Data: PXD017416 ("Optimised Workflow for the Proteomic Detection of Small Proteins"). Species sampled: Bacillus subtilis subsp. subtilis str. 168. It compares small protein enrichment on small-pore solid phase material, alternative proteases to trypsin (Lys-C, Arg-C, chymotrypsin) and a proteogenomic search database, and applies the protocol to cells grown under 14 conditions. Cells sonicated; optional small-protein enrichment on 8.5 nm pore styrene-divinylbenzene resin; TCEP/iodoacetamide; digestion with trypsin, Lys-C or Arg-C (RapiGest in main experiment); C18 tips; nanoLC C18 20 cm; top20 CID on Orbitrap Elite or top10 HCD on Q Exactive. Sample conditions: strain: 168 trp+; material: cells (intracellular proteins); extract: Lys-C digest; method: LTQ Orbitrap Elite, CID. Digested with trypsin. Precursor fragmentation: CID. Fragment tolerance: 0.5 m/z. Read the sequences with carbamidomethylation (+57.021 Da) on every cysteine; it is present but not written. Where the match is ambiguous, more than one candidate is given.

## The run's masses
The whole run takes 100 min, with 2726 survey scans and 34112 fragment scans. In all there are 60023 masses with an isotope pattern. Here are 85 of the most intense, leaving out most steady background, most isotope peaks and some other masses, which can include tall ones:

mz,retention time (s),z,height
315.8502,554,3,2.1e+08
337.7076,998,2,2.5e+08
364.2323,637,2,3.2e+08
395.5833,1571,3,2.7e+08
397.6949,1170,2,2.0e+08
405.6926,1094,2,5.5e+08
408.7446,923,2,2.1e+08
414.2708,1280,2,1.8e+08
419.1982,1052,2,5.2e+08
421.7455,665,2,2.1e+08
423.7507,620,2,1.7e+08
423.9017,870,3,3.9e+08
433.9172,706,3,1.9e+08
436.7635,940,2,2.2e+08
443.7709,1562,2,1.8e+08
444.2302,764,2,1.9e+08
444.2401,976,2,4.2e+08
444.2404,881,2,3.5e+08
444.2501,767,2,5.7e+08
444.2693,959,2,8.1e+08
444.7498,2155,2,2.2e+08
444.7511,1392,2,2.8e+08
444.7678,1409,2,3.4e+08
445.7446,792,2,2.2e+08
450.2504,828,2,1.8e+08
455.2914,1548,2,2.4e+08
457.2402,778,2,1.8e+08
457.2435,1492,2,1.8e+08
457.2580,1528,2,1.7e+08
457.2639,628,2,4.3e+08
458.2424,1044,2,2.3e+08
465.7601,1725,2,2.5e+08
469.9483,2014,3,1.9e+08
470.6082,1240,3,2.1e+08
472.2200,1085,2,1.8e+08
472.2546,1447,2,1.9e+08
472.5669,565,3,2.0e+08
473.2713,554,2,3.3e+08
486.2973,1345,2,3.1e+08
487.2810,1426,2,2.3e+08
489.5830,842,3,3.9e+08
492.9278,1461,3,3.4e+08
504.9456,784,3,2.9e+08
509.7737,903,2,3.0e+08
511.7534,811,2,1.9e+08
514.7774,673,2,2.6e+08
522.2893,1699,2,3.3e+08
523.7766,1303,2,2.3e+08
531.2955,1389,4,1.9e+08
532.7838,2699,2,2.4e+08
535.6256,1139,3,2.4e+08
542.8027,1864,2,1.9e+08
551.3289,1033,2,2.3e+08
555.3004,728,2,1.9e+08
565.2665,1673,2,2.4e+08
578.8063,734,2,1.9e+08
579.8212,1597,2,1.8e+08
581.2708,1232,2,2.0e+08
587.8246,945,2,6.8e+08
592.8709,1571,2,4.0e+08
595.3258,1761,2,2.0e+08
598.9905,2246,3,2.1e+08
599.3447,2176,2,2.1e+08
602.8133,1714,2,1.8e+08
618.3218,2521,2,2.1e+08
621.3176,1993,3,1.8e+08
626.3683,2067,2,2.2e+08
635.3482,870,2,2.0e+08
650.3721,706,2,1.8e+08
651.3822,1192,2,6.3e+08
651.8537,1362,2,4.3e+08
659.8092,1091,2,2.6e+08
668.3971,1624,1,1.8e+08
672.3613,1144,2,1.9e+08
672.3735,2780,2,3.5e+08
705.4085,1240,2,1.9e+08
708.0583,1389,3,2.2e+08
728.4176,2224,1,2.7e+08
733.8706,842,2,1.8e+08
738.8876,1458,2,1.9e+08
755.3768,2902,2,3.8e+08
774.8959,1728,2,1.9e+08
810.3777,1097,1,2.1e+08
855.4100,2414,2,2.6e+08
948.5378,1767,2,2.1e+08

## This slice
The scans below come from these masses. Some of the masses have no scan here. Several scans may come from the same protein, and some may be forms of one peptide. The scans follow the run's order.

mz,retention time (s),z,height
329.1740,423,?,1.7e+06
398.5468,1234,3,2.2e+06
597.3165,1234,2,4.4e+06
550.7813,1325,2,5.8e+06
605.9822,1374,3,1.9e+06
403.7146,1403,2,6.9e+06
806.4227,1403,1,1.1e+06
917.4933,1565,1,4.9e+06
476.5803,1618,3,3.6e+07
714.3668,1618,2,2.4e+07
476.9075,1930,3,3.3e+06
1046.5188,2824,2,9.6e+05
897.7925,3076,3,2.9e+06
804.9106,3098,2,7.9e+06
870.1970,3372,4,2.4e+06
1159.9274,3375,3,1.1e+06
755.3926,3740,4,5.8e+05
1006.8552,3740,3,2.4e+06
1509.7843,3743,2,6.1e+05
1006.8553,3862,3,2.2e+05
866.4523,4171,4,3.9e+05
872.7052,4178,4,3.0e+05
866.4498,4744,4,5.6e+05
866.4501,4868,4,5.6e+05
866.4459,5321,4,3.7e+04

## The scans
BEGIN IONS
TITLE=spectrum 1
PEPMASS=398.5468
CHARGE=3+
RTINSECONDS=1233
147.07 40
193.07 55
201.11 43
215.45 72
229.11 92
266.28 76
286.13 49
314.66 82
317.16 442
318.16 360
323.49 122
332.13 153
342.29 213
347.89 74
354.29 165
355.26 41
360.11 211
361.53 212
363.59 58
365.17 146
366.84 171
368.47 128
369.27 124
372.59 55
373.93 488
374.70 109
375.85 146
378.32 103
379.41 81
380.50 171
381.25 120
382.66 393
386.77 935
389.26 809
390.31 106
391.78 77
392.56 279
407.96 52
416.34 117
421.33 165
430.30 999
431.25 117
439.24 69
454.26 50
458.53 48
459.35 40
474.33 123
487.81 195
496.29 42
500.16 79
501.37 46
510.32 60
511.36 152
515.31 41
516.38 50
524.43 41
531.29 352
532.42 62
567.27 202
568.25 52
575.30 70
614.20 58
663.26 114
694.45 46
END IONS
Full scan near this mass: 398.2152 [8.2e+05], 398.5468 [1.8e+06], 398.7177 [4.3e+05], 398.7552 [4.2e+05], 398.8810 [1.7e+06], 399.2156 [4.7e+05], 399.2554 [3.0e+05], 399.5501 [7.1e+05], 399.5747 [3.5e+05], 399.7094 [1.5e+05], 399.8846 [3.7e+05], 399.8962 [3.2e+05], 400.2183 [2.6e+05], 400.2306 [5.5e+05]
Sequence: DGRGNYTLGIK, very high
Explained peaks: 147.07 is y1; 317.16 is y3; 430.30 is y4; 531.29 is y5; 266.28 is y5++; 694.45 is y6; 347.89 is y6++; 511.36 is y9++; 500.16 is b5; 663.26 is b6; 332.13 is b6++; 382.66 is b7++; 439.24 is b8++; 524.43 is b10++; 392.56 is p-H2O+++; 431.25 is y4 M+1; 532.42 is y5 M+1

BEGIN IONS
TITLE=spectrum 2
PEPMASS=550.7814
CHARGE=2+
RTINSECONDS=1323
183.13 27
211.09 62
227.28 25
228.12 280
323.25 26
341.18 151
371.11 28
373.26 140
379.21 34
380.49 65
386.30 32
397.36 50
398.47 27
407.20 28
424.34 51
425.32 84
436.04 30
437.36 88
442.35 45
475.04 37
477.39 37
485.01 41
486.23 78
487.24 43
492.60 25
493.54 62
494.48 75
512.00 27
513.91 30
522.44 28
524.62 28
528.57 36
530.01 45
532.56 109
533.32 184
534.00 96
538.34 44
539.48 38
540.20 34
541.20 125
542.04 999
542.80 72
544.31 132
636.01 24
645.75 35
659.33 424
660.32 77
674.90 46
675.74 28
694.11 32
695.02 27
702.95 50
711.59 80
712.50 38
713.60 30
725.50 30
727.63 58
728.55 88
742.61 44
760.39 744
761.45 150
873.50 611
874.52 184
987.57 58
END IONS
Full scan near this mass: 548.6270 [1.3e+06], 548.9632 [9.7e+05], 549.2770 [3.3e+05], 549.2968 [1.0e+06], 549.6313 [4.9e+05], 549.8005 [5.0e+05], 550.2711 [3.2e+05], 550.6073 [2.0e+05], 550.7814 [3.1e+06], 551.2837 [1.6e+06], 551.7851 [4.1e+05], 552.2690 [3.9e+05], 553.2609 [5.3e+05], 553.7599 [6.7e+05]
Sequence: LNLTDGNPEK, very high
Explained peaks: 373.26 is y3; 487.24 is y4; 544.31 is y5; 659.33 is y6; 760.39 is y7; 873.50 is y8; 437.36 is y8++; 987.57 is y9; 228.12 is b2; 341.18 is b3; 442.35 is b4; 728.55 is b7; 211.09 is b2-NH3; 323.25 is b3-H2O; 424.34 is b4-H2O; 425.32 is b4-NH3; 540.20 is b5-NH3; 542.04 is p-H2O++; 660.32 is y6 M+1; 761.45 is y7 M+1; 874.52 is y8 M+1

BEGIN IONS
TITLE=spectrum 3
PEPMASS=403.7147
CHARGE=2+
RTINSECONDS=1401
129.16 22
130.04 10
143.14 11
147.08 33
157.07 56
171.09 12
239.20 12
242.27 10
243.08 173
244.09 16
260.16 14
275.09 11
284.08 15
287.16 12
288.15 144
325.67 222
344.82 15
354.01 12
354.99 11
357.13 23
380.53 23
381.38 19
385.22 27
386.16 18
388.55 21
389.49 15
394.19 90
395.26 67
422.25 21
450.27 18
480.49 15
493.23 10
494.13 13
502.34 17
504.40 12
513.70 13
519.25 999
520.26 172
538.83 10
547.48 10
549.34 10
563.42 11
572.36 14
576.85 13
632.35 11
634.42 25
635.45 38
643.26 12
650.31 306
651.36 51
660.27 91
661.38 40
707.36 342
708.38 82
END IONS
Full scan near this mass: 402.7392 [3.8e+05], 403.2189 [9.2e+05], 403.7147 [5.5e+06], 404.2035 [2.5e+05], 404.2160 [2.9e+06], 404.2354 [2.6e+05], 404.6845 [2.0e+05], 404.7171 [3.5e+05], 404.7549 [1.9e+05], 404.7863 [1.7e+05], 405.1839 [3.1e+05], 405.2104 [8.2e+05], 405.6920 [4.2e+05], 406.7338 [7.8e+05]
Sequence: VGMPFQK, very high
Explained peaks: 147.08 is y1; 422.25 is y3; 519.25 is y4; 650.31 is y5; 325.67 is y5++; 707.36 is y6; 157.07 is b2; 288.15 is b3; 385.22 is b4; 660.27 is b6; 357.13 is a4; 520.26 is y4 M+1; 651.36 is y5 M+1; 661.38 is b6 M+1; 708.38 is y6 M+1

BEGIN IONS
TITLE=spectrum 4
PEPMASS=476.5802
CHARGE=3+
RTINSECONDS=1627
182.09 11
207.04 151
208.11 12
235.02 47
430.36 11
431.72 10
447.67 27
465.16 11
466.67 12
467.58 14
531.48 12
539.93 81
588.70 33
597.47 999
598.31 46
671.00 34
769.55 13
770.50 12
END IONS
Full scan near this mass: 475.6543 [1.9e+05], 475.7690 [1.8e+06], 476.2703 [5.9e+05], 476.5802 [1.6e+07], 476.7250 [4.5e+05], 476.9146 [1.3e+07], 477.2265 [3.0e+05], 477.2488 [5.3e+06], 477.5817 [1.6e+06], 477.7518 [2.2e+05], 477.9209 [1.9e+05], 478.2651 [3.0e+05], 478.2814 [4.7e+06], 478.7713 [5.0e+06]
Sequence: SFDGRGNYTLGIK, high
Explained peaks: 539.93 is y10++; 597.47 is y11++; 671.00 is y12++; 447.67 is y12+++; 235.02 is b2; 207.04 is a2

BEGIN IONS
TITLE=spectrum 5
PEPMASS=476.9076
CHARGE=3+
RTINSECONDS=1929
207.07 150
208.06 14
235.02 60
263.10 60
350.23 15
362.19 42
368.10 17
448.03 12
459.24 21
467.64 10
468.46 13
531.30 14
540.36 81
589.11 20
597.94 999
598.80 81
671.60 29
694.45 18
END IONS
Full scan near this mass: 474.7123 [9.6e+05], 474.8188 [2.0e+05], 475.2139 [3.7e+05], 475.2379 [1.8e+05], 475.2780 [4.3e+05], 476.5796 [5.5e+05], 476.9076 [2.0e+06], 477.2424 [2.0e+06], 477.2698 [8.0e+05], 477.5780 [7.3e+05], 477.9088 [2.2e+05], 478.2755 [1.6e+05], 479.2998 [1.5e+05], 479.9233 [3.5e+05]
Relative to scan 4, the neutral mass is about 0.98 Da heavier. Shared peaks include scan 4's b2, y10++ and y11++.
Sequence: SFDGRGN(+0.98)YTLGIK, moderate
Explained peaks: 694.45 is y6; 540.36 is y10++; 597.94 is y11++; 671.60 is y12++; 235.02 is b2; 207.07 is a2

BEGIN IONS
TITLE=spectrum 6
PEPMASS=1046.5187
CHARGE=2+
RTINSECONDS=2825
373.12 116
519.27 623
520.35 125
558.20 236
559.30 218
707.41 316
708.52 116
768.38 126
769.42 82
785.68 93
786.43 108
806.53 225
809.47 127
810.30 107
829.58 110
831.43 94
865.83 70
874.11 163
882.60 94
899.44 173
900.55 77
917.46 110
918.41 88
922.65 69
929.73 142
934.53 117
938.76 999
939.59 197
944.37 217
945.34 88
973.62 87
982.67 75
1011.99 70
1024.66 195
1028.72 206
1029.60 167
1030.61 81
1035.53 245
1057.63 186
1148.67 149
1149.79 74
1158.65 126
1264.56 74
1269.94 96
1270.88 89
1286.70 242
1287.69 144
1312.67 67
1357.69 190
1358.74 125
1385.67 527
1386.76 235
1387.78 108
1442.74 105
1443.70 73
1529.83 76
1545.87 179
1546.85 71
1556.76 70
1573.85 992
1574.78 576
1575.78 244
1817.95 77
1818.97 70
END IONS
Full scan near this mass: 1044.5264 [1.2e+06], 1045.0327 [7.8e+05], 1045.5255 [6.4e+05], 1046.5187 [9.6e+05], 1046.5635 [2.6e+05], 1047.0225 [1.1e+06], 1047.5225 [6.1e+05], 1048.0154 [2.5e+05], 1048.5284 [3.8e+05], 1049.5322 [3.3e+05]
Relative to scan 3, this peptide measures about 1285.61 Da heavier. Recurring here: scan 3's y4 and y6. Moved by the same mass: that scan's b2 to 1442.74 (b13 here), b3 to 1573.85 (b14 here).
Sequence: TDEEARELLTQVGMPFQK, very high
Explained peaks: 519.27 is y4; 707.41 is y6; 806.53 is y7; 934.53 is y8; 1035.53 is y9; 1148.67 is y10; 809.47 is y14++; 874.11 is y15++; 938.76 is y16++; 831.43 is b7; 944.37 is b8; 1057.63 is b9; 1158.65 is b10; 1286.70 is b11; 1385.67 is b12; 1442.74 is b13; 1573.85 is b14; 1817.95 is b16; 973.62 is b17++; 917.46 is y8-NH3; 1529.83 is y13-NH3; 929.73 is y16-H2O++; 1556.76 is b14-NH3; 520.35 is y4 M+1; 708.52 is y6 M+1; 945.34 is b8 M+1; 1149.79 is y10 M+1; 1287.69 is b11 M+1; 1386.76 is b12 M+1; 1443.70 is b13 M+1; 1574.78 is b14 M+1; 1818.97 is b16 M+1

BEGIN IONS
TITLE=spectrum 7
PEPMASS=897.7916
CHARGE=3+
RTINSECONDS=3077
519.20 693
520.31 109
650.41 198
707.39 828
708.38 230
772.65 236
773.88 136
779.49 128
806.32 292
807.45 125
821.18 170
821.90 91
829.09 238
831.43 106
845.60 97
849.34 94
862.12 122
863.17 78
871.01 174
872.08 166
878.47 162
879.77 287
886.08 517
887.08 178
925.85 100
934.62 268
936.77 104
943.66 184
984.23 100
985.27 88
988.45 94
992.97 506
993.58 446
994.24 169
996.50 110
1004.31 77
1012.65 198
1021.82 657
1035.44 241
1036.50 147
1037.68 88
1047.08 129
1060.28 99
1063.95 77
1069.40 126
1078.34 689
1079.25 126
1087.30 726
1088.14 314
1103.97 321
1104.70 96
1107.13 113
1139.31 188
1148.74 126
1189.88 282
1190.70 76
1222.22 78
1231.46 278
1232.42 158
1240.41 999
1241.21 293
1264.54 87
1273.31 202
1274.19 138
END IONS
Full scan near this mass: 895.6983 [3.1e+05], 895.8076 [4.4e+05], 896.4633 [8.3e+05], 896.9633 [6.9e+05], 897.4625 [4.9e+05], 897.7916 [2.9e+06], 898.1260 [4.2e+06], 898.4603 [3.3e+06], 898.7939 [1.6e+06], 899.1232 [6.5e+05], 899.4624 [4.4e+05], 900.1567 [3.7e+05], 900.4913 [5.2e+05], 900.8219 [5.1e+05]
Relative to scan 6, this peptide measures about 599.33 Da heavier. Recurring here: that scan's y4, y6, y7, y9 and y10. Shifted by that mass, divided by the ion's charge: scan 6's b17++ to 1273.31 (b23++ here).
Sequence: IVTTANTDEEARELLTQVGMPFQK, very high
Explained peaks: 519.20 is y4; 650.41 is y5; 707.39 is y6; 806.32 is y7; 1035.44 is y9; 1148.74 is y10; 1103.97 is y19++; 1139.31 is y20++; 1189.88 is y21++; 1240.41 is y22++; 772.65 is b14++; 829.09 is b15++; 879.77 is b16++; 943.66 is b17++; 992.97 is b18++; 1021.82 is b19++; 1087.30 is b20++; 1273.31 is b23++; 1012.65 is b19-H2O++; 934.62 is y8 or b17-H2O++; 520.31 is y4 M+1; 708.38 is y6 M+1; 807.45 is y7 M+1; 1036.50 is y9 M+1

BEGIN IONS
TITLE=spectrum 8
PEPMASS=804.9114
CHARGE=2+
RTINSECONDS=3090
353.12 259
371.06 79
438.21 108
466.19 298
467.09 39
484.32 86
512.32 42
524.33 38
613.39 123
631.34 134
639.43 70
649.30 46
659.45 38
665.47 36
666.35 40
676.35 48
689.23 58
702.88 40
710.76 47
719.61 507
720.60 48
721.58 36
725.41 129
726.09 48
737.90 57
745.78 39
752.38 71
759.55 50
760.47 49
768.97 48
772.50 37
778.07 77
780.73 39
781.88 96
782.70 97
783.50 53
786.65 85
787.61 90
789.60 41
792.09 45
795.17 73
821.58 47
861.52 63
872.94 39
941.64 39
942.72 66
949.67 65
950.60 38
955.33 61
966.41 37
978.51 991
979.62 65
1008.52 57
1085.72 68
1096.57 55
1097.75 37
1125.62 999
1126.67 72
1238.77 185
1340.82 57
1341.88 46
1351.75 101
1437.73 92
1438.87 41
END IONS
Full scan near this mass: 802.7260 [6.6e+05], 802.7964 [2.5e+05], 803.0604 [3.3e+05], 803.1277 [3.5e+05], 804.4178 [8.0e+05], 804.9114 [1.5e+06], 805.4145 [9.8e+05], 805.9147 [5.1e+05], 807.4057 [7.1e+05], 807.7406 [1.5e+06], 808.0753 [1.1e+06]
Sequence: EQLIFPEIDYDKV, very high
Explained peaks: 524.33 is y4; 639.43 is y5; 752.38 is y6; 978.51 is y8; 1125.62 is y9; 1238.77 is y10; 1351.75 is y11; 676.35 is y11++; 484.32 is b4; 631.34 is b5; 1085.72 is b9; 353.12 is b3-H2O; 466.19 is b4-H2O; 613.39 is b5-H2O; 467.09 is b4-H2O M+1; 979.62 is y8 M+1; 1126.67 is y9 M+1

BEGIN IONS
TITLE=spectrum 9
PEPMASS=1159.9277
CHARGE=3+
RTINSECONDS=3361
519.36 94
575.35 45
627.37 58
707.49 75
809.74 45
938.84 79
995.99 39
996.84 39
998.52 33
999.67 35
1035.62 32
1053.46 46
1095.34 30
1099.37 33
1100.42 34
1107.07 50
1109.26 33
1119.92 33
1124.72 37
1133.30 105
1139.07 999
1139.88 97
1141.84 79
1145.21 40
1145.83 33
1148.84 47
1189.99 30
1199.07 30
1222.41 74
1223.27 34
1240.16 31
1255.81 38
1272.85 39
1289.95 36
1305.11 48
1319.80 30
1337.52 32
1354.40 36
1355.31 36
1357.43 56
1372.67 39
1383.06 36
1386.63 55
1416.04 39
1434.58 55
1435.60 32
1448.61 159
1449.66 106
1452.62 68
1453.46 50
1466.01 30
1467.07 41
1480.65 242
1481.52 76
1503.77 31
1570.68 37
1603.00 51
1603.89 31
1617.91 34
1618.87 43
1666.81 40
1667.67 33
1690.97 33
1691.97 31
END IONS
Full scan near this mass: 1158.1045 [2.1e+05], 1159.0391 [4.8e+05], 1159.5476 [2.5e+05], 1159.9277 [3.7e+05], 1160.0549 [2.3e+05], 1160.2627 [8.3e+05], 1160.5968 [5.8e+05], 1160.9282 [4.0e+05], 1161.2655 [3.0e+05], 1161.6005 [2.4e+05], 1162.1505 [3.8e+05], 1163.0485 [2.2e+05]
Relative to scan 7, the neutral mass is about 786.41 Da heavier. Shared peaks include that scan's y4, y6, y9, y10, y20++ and y22++. Moved by the same mass, divided by the ion's charge: that scan's b15++ to 1222.41 (b22++ here), b20++ to 1480.65 (b27++ here).
Sequence: VRGM(+15.99)DIVIVTTANTDEEARELLTQVGMPFQK, very high
Explained peaks: 519.36 is y4; 707.49 is y6; 1035.62 is y9; 1148.84 is y10; 1617.91 is y14; 938.84 is y16++; 1139.07 is y20++; 1240.16 is y22++; 1289.95 is y23++; 1452.62 is y26++; 575.35 is b5; 999.67 is b9; 1109.26 is b20++; 1222.41 is b22++; 1480.65 is b27++; 1255.81 is b12-NH3; 1618.87 is y14 M+1

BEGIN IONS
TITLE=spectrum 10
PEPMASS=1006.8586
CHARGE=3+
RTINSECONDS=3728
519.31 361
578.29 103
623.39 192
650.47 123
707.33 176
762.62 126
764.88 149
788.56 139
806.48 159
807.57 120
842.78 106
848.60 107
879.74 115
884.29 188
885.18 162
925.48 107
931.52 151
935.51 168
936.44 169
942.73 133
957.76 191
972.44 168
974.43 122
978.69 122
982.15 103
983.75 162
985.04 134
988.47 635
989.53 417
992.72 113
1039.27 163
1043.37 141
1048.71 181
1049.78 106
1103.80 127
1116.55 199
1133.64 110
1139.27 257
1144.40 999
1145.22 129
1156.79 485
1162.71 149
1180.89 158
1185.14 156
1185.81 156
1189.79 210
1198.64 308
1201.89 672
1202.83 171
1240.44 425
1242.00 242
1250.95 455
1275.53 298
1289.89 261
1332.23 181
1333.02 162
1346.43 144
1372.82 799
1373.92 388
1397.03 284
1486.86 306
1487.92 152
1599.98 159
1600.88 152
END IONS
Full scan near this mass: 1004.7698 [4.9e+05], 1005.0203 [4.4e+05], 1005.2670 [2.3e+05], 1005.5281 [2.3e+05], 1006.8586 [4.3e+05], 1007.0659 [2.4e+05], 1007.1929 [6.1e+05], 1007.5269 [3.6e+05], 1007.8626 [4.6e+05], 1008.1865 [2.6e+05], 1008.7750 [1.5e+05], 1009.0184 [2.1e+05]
Against scan 7, the neutral mass is about 327.20 Da heavier. Shared peaks include that scan's y4, y5, y6, y7, y19++, y20++, y21++ and y22++. Shifted by that mass, divided by the ion's charge: scan 7's b14++ to 936.44 (b17++ here), b15++ to 992.72 (b18++ here), b16++ to 1043.37 (b19++ here), b18++ to 1156.79 (b21++ here), b19++ to 1185.14 (b22++ here).
Sequence: DIVIVTTANTDEEARELLTQVGMPFQK, very high
Explained peaks: 519.31 is y4; 650.47 is y5; 707.33 is y6; 806.48 is y7; 1103.80 is y19++; 1139.27 is y20++; 1189.79 is y21++; 1240.44 is y22++; 1289.89 is y23++; 1346.43 is y24++; 879.74 is b16++; 936.44 is b17++; 992.72 is b18++; 1043.37 is b19++; 1156.79 is b21++; 1185.14 is b22++; 1250.95 is b23++; 1372.82 is b25++; 623.39 is b6-H2O; 983.75 is b18-H2O++

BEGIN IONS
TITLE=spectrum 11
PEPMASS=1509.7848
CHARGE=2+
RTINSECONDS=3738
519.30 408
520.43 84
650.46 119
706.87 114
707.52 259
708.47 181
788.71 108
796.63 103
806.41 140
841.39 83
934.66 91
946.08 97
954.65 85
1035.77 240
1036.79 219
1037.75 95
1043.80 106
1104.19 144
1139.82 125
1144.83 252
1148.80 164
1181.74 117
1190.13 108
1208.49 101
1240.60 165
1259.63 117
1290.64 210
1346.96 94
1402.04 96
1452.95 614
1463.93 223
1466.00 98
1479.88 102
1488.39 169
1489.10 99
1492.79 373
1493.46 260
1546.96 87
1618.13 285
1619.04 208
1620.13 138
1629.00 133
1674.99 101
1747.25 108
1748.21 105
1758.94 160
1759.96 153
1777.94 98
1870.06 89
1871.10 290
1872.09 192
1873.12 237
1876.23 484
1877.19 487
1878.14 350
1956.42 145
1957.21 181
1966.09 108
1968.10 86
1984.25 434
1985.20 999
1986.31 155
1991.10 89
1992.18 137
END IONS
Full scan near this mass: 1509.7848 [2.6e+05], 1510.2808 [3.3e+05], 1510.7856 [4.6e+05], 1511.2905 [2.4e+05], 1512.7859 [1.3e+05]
The same neutral mass as scan 10, in a different charge state and at about the same time. Recurring here: scan 10's y4, y5 and y6.
Sequence: DIVIVTTANTDEEARELLTQVGMPFQK, high
Explained peaks: 519.30 is y4; 650.46 is y5; 707.52 is y6; 934.66 is y8; 1035.77 is y9; 1148.80 is y10; 1546.96 is y13; 1618.13 is y14; 1747.25 is y15; 1876.23 is y16; 1991.10 is y17; 1629.00 is b15; 1871.10 is b17; 1984.25 is b18; 520.43 is y4 M+1; 1619.04 is y14 M+1; 1748.21 is y15 M+1; 1872.09 is b17 M+1; 1877.19 is y16 M+1

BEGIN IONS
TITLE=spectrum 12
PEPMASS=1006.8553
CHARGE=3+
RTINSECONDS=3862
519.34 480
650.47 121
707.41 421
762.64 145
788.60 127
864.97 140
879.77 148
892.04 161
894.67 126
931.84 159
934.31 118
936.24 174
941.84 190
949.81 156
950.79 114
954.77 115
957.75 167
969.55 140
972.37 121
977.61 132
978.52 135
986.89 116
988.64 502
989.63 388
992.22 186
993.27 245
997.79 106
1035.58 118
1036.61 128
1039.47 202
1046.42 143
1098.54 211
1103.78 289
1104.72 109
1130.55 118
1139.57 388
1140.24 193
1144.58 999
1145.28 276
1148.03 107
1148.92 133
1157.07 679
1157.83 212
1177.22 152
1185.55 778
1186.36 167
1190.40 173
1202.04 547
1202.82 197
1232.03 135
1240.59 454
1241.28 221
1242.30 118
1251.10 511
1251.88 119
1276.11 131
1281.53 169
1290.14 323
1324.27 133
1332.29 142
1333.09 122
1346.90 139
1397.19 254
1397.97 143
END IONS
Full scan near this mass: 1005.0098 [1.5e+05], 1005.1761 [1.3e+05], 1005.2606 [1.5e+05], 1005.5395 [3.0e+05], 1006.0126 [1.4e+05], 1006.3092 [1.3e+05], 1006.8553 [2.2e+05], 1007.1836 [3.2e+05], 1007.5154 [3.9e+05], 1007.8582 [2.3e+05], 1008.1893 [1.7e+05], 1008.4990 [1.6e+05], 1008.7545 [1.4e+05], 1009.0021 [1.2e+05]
The same precursor as scan 10, but 2 min later. Shared peaks include scan 10's b21++, b22++, b23++, y4, y5, y6, y19++ and y22++.
Sequence: DIVIVTTANTDEEARELLTQVGMPFQK, high
Explained peaks: 519.34 is y4; 650.47 is y5; 707.41 is y6; 934.31 is y8; 1035.58 is y9; 1046.42 is y18++; 1103.78 is y19++; 1240.59 is y22++; 879.77 is b16++; 936.24 is b17++; 1157.07 is b21++; 1185.55 is b22++; 1251.10 is b23++; 1290.14 is y23++ or b24-H2O++

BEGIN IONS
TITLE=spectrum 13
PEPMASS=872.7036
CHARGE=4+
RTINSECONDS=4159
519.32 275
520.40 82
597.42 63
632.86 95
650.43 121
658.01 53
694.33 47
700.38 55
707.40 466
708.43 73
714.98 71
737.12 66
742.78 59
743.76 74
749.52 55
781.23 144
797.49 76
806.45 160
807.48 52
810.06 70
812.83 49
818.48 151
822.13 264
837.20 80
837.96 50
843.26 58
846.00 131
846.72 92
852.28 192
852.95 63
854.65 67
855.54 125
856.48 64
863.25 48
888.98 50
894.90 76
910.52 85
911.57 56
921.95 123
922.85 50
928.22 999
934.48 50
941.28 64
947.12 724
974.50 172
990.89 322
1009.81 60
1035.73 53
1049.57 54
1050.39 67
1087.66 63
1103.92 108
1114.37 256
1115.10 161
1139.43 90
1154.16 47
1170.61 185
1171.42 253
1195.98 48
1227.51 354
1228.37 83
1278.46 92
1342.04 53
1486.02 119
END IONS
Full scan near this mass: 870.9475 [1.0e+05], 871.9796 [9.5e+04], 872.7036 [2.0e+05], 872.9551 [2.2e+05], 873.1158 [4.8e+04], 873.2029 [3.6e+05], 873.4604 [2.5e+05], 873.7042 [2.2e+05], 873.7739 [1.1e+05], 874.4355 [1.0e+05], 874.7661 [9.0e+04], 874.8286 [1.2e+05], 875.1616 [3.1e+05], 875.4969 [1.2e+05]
Against scan 9, the neutral mass is about 10.02 Da heavier. Recurring here: scan 9's y4, y6, y9 and y20++. Shifted by that mass, divided by the ion's charge: that scan's b9 to 1009.81, b20++ to 1114.37, b22++ to 1227.51.
Sequence: (+26.02)-VRGMDIVIVTTANTDEEARELLTQVGMPFQK, low
Explained peaks: 519.32 is y4; 650.43 is y5; 707.40 is y6; 806.45 is y7; 934.48 is y8; 1035.73 is y9; 1103.92 is y19++; 1139.43 is y20++; 797.49 is b7; 910.52 is b8; 1009.81 is b9; 749.52 is b14++; 1049.57 is b19++; 1114.37 is b20++; 1170.61 is b21++; 1227.51 is b22++; 818.48 is b22+++; 852.28 is b23+++; 928.22 is b25+++; 947.12 is b26+++; 990.89 is b27+++; 520.40 is y4 M+1; 708.43 is y6 M+1; 807.48 is y7 M+1; 911.57 is b8 M+1

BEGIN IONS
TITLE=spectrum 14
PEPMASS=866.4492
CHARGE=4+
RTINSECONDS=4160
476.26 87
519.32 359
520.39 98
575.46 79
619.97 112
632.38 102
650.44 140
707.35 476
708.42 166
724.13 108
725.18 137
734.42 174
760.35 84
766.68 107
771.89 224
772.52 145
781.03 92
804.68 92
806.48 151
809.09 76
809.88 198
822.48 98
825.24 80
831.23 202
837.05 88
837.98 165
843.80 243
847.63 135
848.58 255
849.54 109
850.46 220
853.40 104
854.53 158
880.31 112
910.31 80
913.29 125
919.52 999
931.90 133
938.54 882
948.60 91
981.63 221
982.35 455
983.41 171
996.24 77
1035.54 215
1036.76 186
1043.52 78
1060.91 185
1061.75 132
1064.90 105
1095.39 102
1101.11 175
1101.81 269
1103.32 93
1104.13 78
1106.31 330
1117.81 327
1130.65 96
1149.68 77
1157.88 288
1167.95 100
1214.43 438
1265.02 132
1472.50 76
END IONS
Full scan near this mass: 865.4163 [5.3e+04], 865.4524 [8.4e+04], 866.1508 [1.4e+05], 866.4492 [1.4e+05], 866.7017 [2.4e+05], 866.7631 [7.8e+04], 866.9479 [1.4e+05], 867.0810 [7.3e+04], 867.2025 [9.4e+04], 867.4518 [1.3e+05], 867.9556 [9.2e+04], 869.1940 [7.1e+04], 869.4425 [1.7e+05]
Sequence: VRGMDIVIVTTANTDEEARELLTQVGMPFQK isolated at M+1, high
Explained peaks: 519.32 is y4; 650.44 is y5; 707.35 is y6; 806.48 is y7; 1035.54 is y9; 938.54 is y16++; 996.24 is y17++; 1101.11 is b20++; 1157.88 is b21++; 1214.43 is b22++; 919.52 is b25+++; 1472.50 is b27++; 1106.31 is b30+++; 632.38 is y5-H2O; 520.39 is y4 M+1; 708.42 is y6 M+1

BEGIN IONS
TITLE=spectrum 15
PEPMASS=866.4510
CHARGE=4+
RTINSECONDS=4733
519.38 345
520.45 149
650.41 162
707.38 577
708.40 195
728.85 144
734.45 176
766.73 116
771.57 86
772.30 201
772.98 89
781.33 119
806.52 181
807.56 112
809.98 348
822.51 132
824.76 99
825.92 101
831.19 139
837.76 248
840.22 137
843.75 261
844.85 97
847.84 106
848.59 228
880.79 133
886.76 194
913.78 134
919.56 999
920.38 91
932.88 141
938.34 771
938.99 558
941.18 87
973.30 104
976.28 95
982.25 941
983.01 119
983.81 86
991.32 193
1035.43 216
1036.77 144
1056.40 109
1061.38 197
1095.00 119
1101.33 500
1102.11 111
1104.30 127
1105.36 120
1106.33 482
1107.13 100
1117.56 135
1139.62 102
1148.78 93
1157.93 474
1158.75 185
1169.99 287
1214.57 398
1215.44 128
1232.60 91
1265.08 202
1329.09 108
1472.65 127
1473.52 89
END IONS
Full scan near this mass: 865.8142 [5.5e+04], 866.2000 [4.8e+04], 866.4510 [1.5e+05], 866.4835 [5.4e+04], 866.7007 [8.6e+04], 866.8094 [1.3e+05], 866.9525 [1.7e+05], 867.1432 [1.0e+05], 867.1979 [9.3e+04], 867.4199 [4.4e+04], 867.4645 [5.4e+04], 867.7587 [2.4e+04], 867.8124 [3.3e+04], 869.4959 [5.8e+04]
Against scan 9, the neutral mass is about 14.99 Da lighter. The peaks in common include scan 9's y4, y6, y9, y10 and y16++. Moved by the same mass, divided by the ion's charge: that scan's b20++ to 1101.33, b22++ to 1214.57.
Sequence: VRGMDIVIVTTANTDEEAR(+0.98)ELLTQVGMPFQK, low / VRGMDIVIVTTAN(+0.98)TDEEARELLTQVGMPFQK, very low / VRGMDIVIVTTANTDEEARELLTQVGMPFQK isolated at M+1, very low
Explained peaks (first sequence): 519.38 is y4; 650.41 is y5; 707.38 is y6; 806.52 is y7; 1035.43 is y9; 1148.78 is y10; 809.98 is y14++; 938.99 is y16++; 1104.30 is y19++; 1139.62 is y20++; 771.57 is b7; 1101.33 is b20++; 1157.93 is b21++; 1214.57 is b22++; 1265.08 is b23++; 1329.09 is b24++; 886.76 is b24+++; 919.56 is b25+++; 1472.65 is b27++; 982.25 is b27+++; 1106.33 is b30+++; 520.45 is y4 M+1; 708.40 is y6 M+1; 807.56 is y7 M+1

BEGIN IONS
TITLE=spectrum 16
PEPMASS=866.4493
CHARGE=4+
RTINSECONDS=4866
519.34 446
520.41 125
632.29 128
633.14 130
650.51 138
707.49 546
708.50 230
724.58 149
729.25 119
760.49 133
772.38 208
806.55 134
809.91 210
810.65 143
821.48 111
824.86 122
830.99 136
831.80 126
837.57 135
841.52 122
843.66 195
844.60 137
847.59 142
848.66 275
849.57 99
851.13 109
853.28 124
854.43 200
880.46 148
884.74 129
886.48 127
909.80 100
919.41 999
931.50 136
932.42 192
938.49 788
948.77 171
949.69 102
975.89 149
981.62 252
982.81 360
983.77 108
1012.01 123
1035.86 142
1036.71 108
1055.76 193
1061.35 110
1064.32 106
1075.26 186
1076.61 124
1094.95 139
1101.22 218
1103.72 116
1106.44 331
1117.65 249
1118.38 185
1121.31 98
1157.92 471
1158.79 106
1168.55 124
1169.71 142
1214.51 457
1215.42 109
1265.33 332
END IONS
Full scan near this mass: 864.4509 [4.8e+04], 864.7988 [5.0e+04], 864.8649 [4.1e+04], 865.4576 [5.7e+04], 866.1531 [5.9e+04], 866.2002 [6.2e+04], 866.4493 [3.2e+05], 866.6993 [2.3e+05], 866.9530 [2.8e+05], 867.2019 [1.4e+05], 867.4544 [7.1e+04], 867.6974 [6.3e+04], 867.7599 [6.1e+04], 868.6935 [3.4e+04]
Sequence: VRGMDIVIVTTANTDEEARELLTQVGMPFQK isolated at M+1, moderate / VRGMDIVIVTTAN(+0.98)TDEEARELLTQVGMPFQK, very low / VRGMDIVIVTTANTDEEAR(+0.98)ELLTQVGMPFQK, very low
Explained peaks (first sequence): 519.34 is y4; 650.51 is y5; 707.49 is y6; 806.55 is y7; 938.49 is y16++; 1103.72 is y19++; 1101.22 is b20++; 1157.92 is b21++; 1214.51 is b22++; 919.41 is b25+++; 632.29 is y5-H2O; 520.41 is y4 M+1; 708.50 is y6 M+1

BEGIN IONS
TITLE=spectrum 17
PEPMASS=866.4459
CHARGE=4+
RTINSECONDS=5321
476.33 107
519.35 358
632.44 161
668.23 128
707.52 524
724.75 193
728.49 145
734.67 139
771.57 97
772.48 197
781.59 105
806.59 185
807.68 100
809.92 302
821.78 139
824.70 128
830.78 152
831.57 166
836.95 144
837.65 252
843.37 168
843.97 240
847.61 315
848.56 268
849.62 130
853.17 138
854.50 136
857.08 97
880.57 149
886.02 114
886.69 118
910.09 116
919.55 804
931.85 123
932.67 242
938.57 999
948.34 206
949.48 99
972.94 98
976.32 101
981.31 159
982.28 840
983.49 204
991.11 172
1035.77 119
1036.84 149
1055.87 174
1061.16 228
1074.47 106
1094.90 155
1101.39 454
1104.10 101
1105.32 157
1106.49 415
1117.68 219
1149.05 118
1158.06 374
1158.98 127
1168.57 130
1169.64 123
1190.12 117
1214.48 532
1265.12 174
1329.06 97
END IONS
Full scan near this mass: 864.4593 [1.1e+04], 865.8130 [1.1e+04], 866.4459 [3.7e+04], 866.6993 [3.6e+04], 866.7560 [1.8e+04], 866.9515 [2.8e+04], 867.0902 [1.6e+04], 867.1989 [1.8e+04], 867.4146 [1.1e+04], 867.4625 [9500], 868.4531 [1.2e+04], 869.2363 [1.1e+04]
Compared with scan 9, the neutral mass is about 15.01 Da lighter. The peaks in common include scan 9's y4, y6, y9 and y16++. Moved by the same mass, divided by the ion's charge: scan 9's b20++ to 1101.39, b22++ to 1214.48.
Sequence: VRGMDIVIVTTAN(+0.98)TDEEARELLTQVGMPFQK, moderate / VRGMDIVIVTTANTDEEAR(+0.98)ELLTQVGMPFQK, very low
The site of the modification is ambiguous.
Explained peaks (first sequence): 519.35 is y4; 707.52 is y6; 806.59 is y7; 1035.77 is y9; 938.57 is y16++; 1104.10 is y19++; 1190.12 is y21++; 771.57 is b7; 1101.39 is b20++; 1158.06 is b21++; 1214.48 is b22++; 919.55 is b25+++; 982.28 is b27+++; 1106.49 is b30+++; 632.44 is y5-H2O; 807.68 is y7 M+1

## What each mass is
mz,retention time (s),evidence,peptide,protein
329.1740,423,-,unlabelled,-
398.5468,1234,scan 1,DGRGNYTLGIK,rplE
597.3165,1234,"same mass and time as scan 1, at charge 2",DGRGNYTLGIK,rplE
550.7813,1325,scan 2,LNLTDGNPEK,yoxD
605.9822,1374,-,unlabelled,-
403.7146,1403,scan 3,VGMPFQK,rplE
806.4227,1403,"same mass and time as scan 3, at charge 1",VGMPFQK,rplE
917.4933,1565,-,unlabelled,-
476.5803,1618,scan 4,SFDGRGNYTLGIK,rplE
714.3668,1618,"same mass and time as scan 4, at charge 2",SFDGRGNYTLGIK,rplE
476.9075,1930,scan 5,SFDGRGN(+0.98)YTLGIK (uncertain),"rplE, if the peptide is right"
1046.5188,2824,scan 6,TDEEARELLTQVGMPFQK,rplE
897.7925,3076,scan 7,IVTTANTDEEARELLTQVGMPFQK,rplE
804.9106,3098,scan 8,EQLIFPEIDYDKV,rplE
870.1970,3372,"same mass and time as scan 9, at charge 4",VRGM(+15.99)DIVIVTTANTDEEARELLTQVGMPFQK,rplE
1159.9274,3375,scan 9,VRGM(+15.99)DIVIVTTANTDEEARELLTQVGMPFQK,rplE
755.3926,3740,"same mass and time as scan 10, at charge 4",DIVIVTTANTDEEARELLTQVGMPFQK,rplE
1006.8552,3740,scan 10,DIVIVTTANTDEEARELLTQVGMPFQK,rplE
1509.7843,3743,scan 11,DIVIVTTANTDEEARELLTQVGMPFQK,rplE
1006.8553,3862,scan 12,DIVIVTTANTDEEARELLTQVGMPFQK,rplE
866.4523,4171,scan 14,VRGMDIVIVTTANTDEEARELLTQVGMPFQK isolated at M+1,rplE
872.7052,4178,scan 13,(+26.02)-VRGMDIVIVTTANTDEEARELLTQVGMPFQK (uncertain),"rplE, if the peptide is right"
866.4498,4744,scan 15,VRGMDIVIVTTANTDEEAR(+0.98)ELLTQVGMPFQK (uncertain),"rplE, if the peptide is right"
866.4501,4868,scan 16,VRGMDIVIVTTANTDEEARELLTQVGMPFQK isolated at M+1 (modification uncertain),rplE
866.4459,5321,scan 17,VRGMDIVIVTTAN(+0.98)TDEEARELLTQVGMPFQK (site uncertain),rplE

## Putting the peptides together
- Scans 1, 3, 4, 6, 7, 8, 9, 10, 11, 12, 14, 16 and 17: 8 peptides of Large ribosomal subunit protein uL5 (rplE, P12877). These scans cover residues 121-146 and 149-179 of its 179 residues. Scans 5, 13 and 15 may belong here too.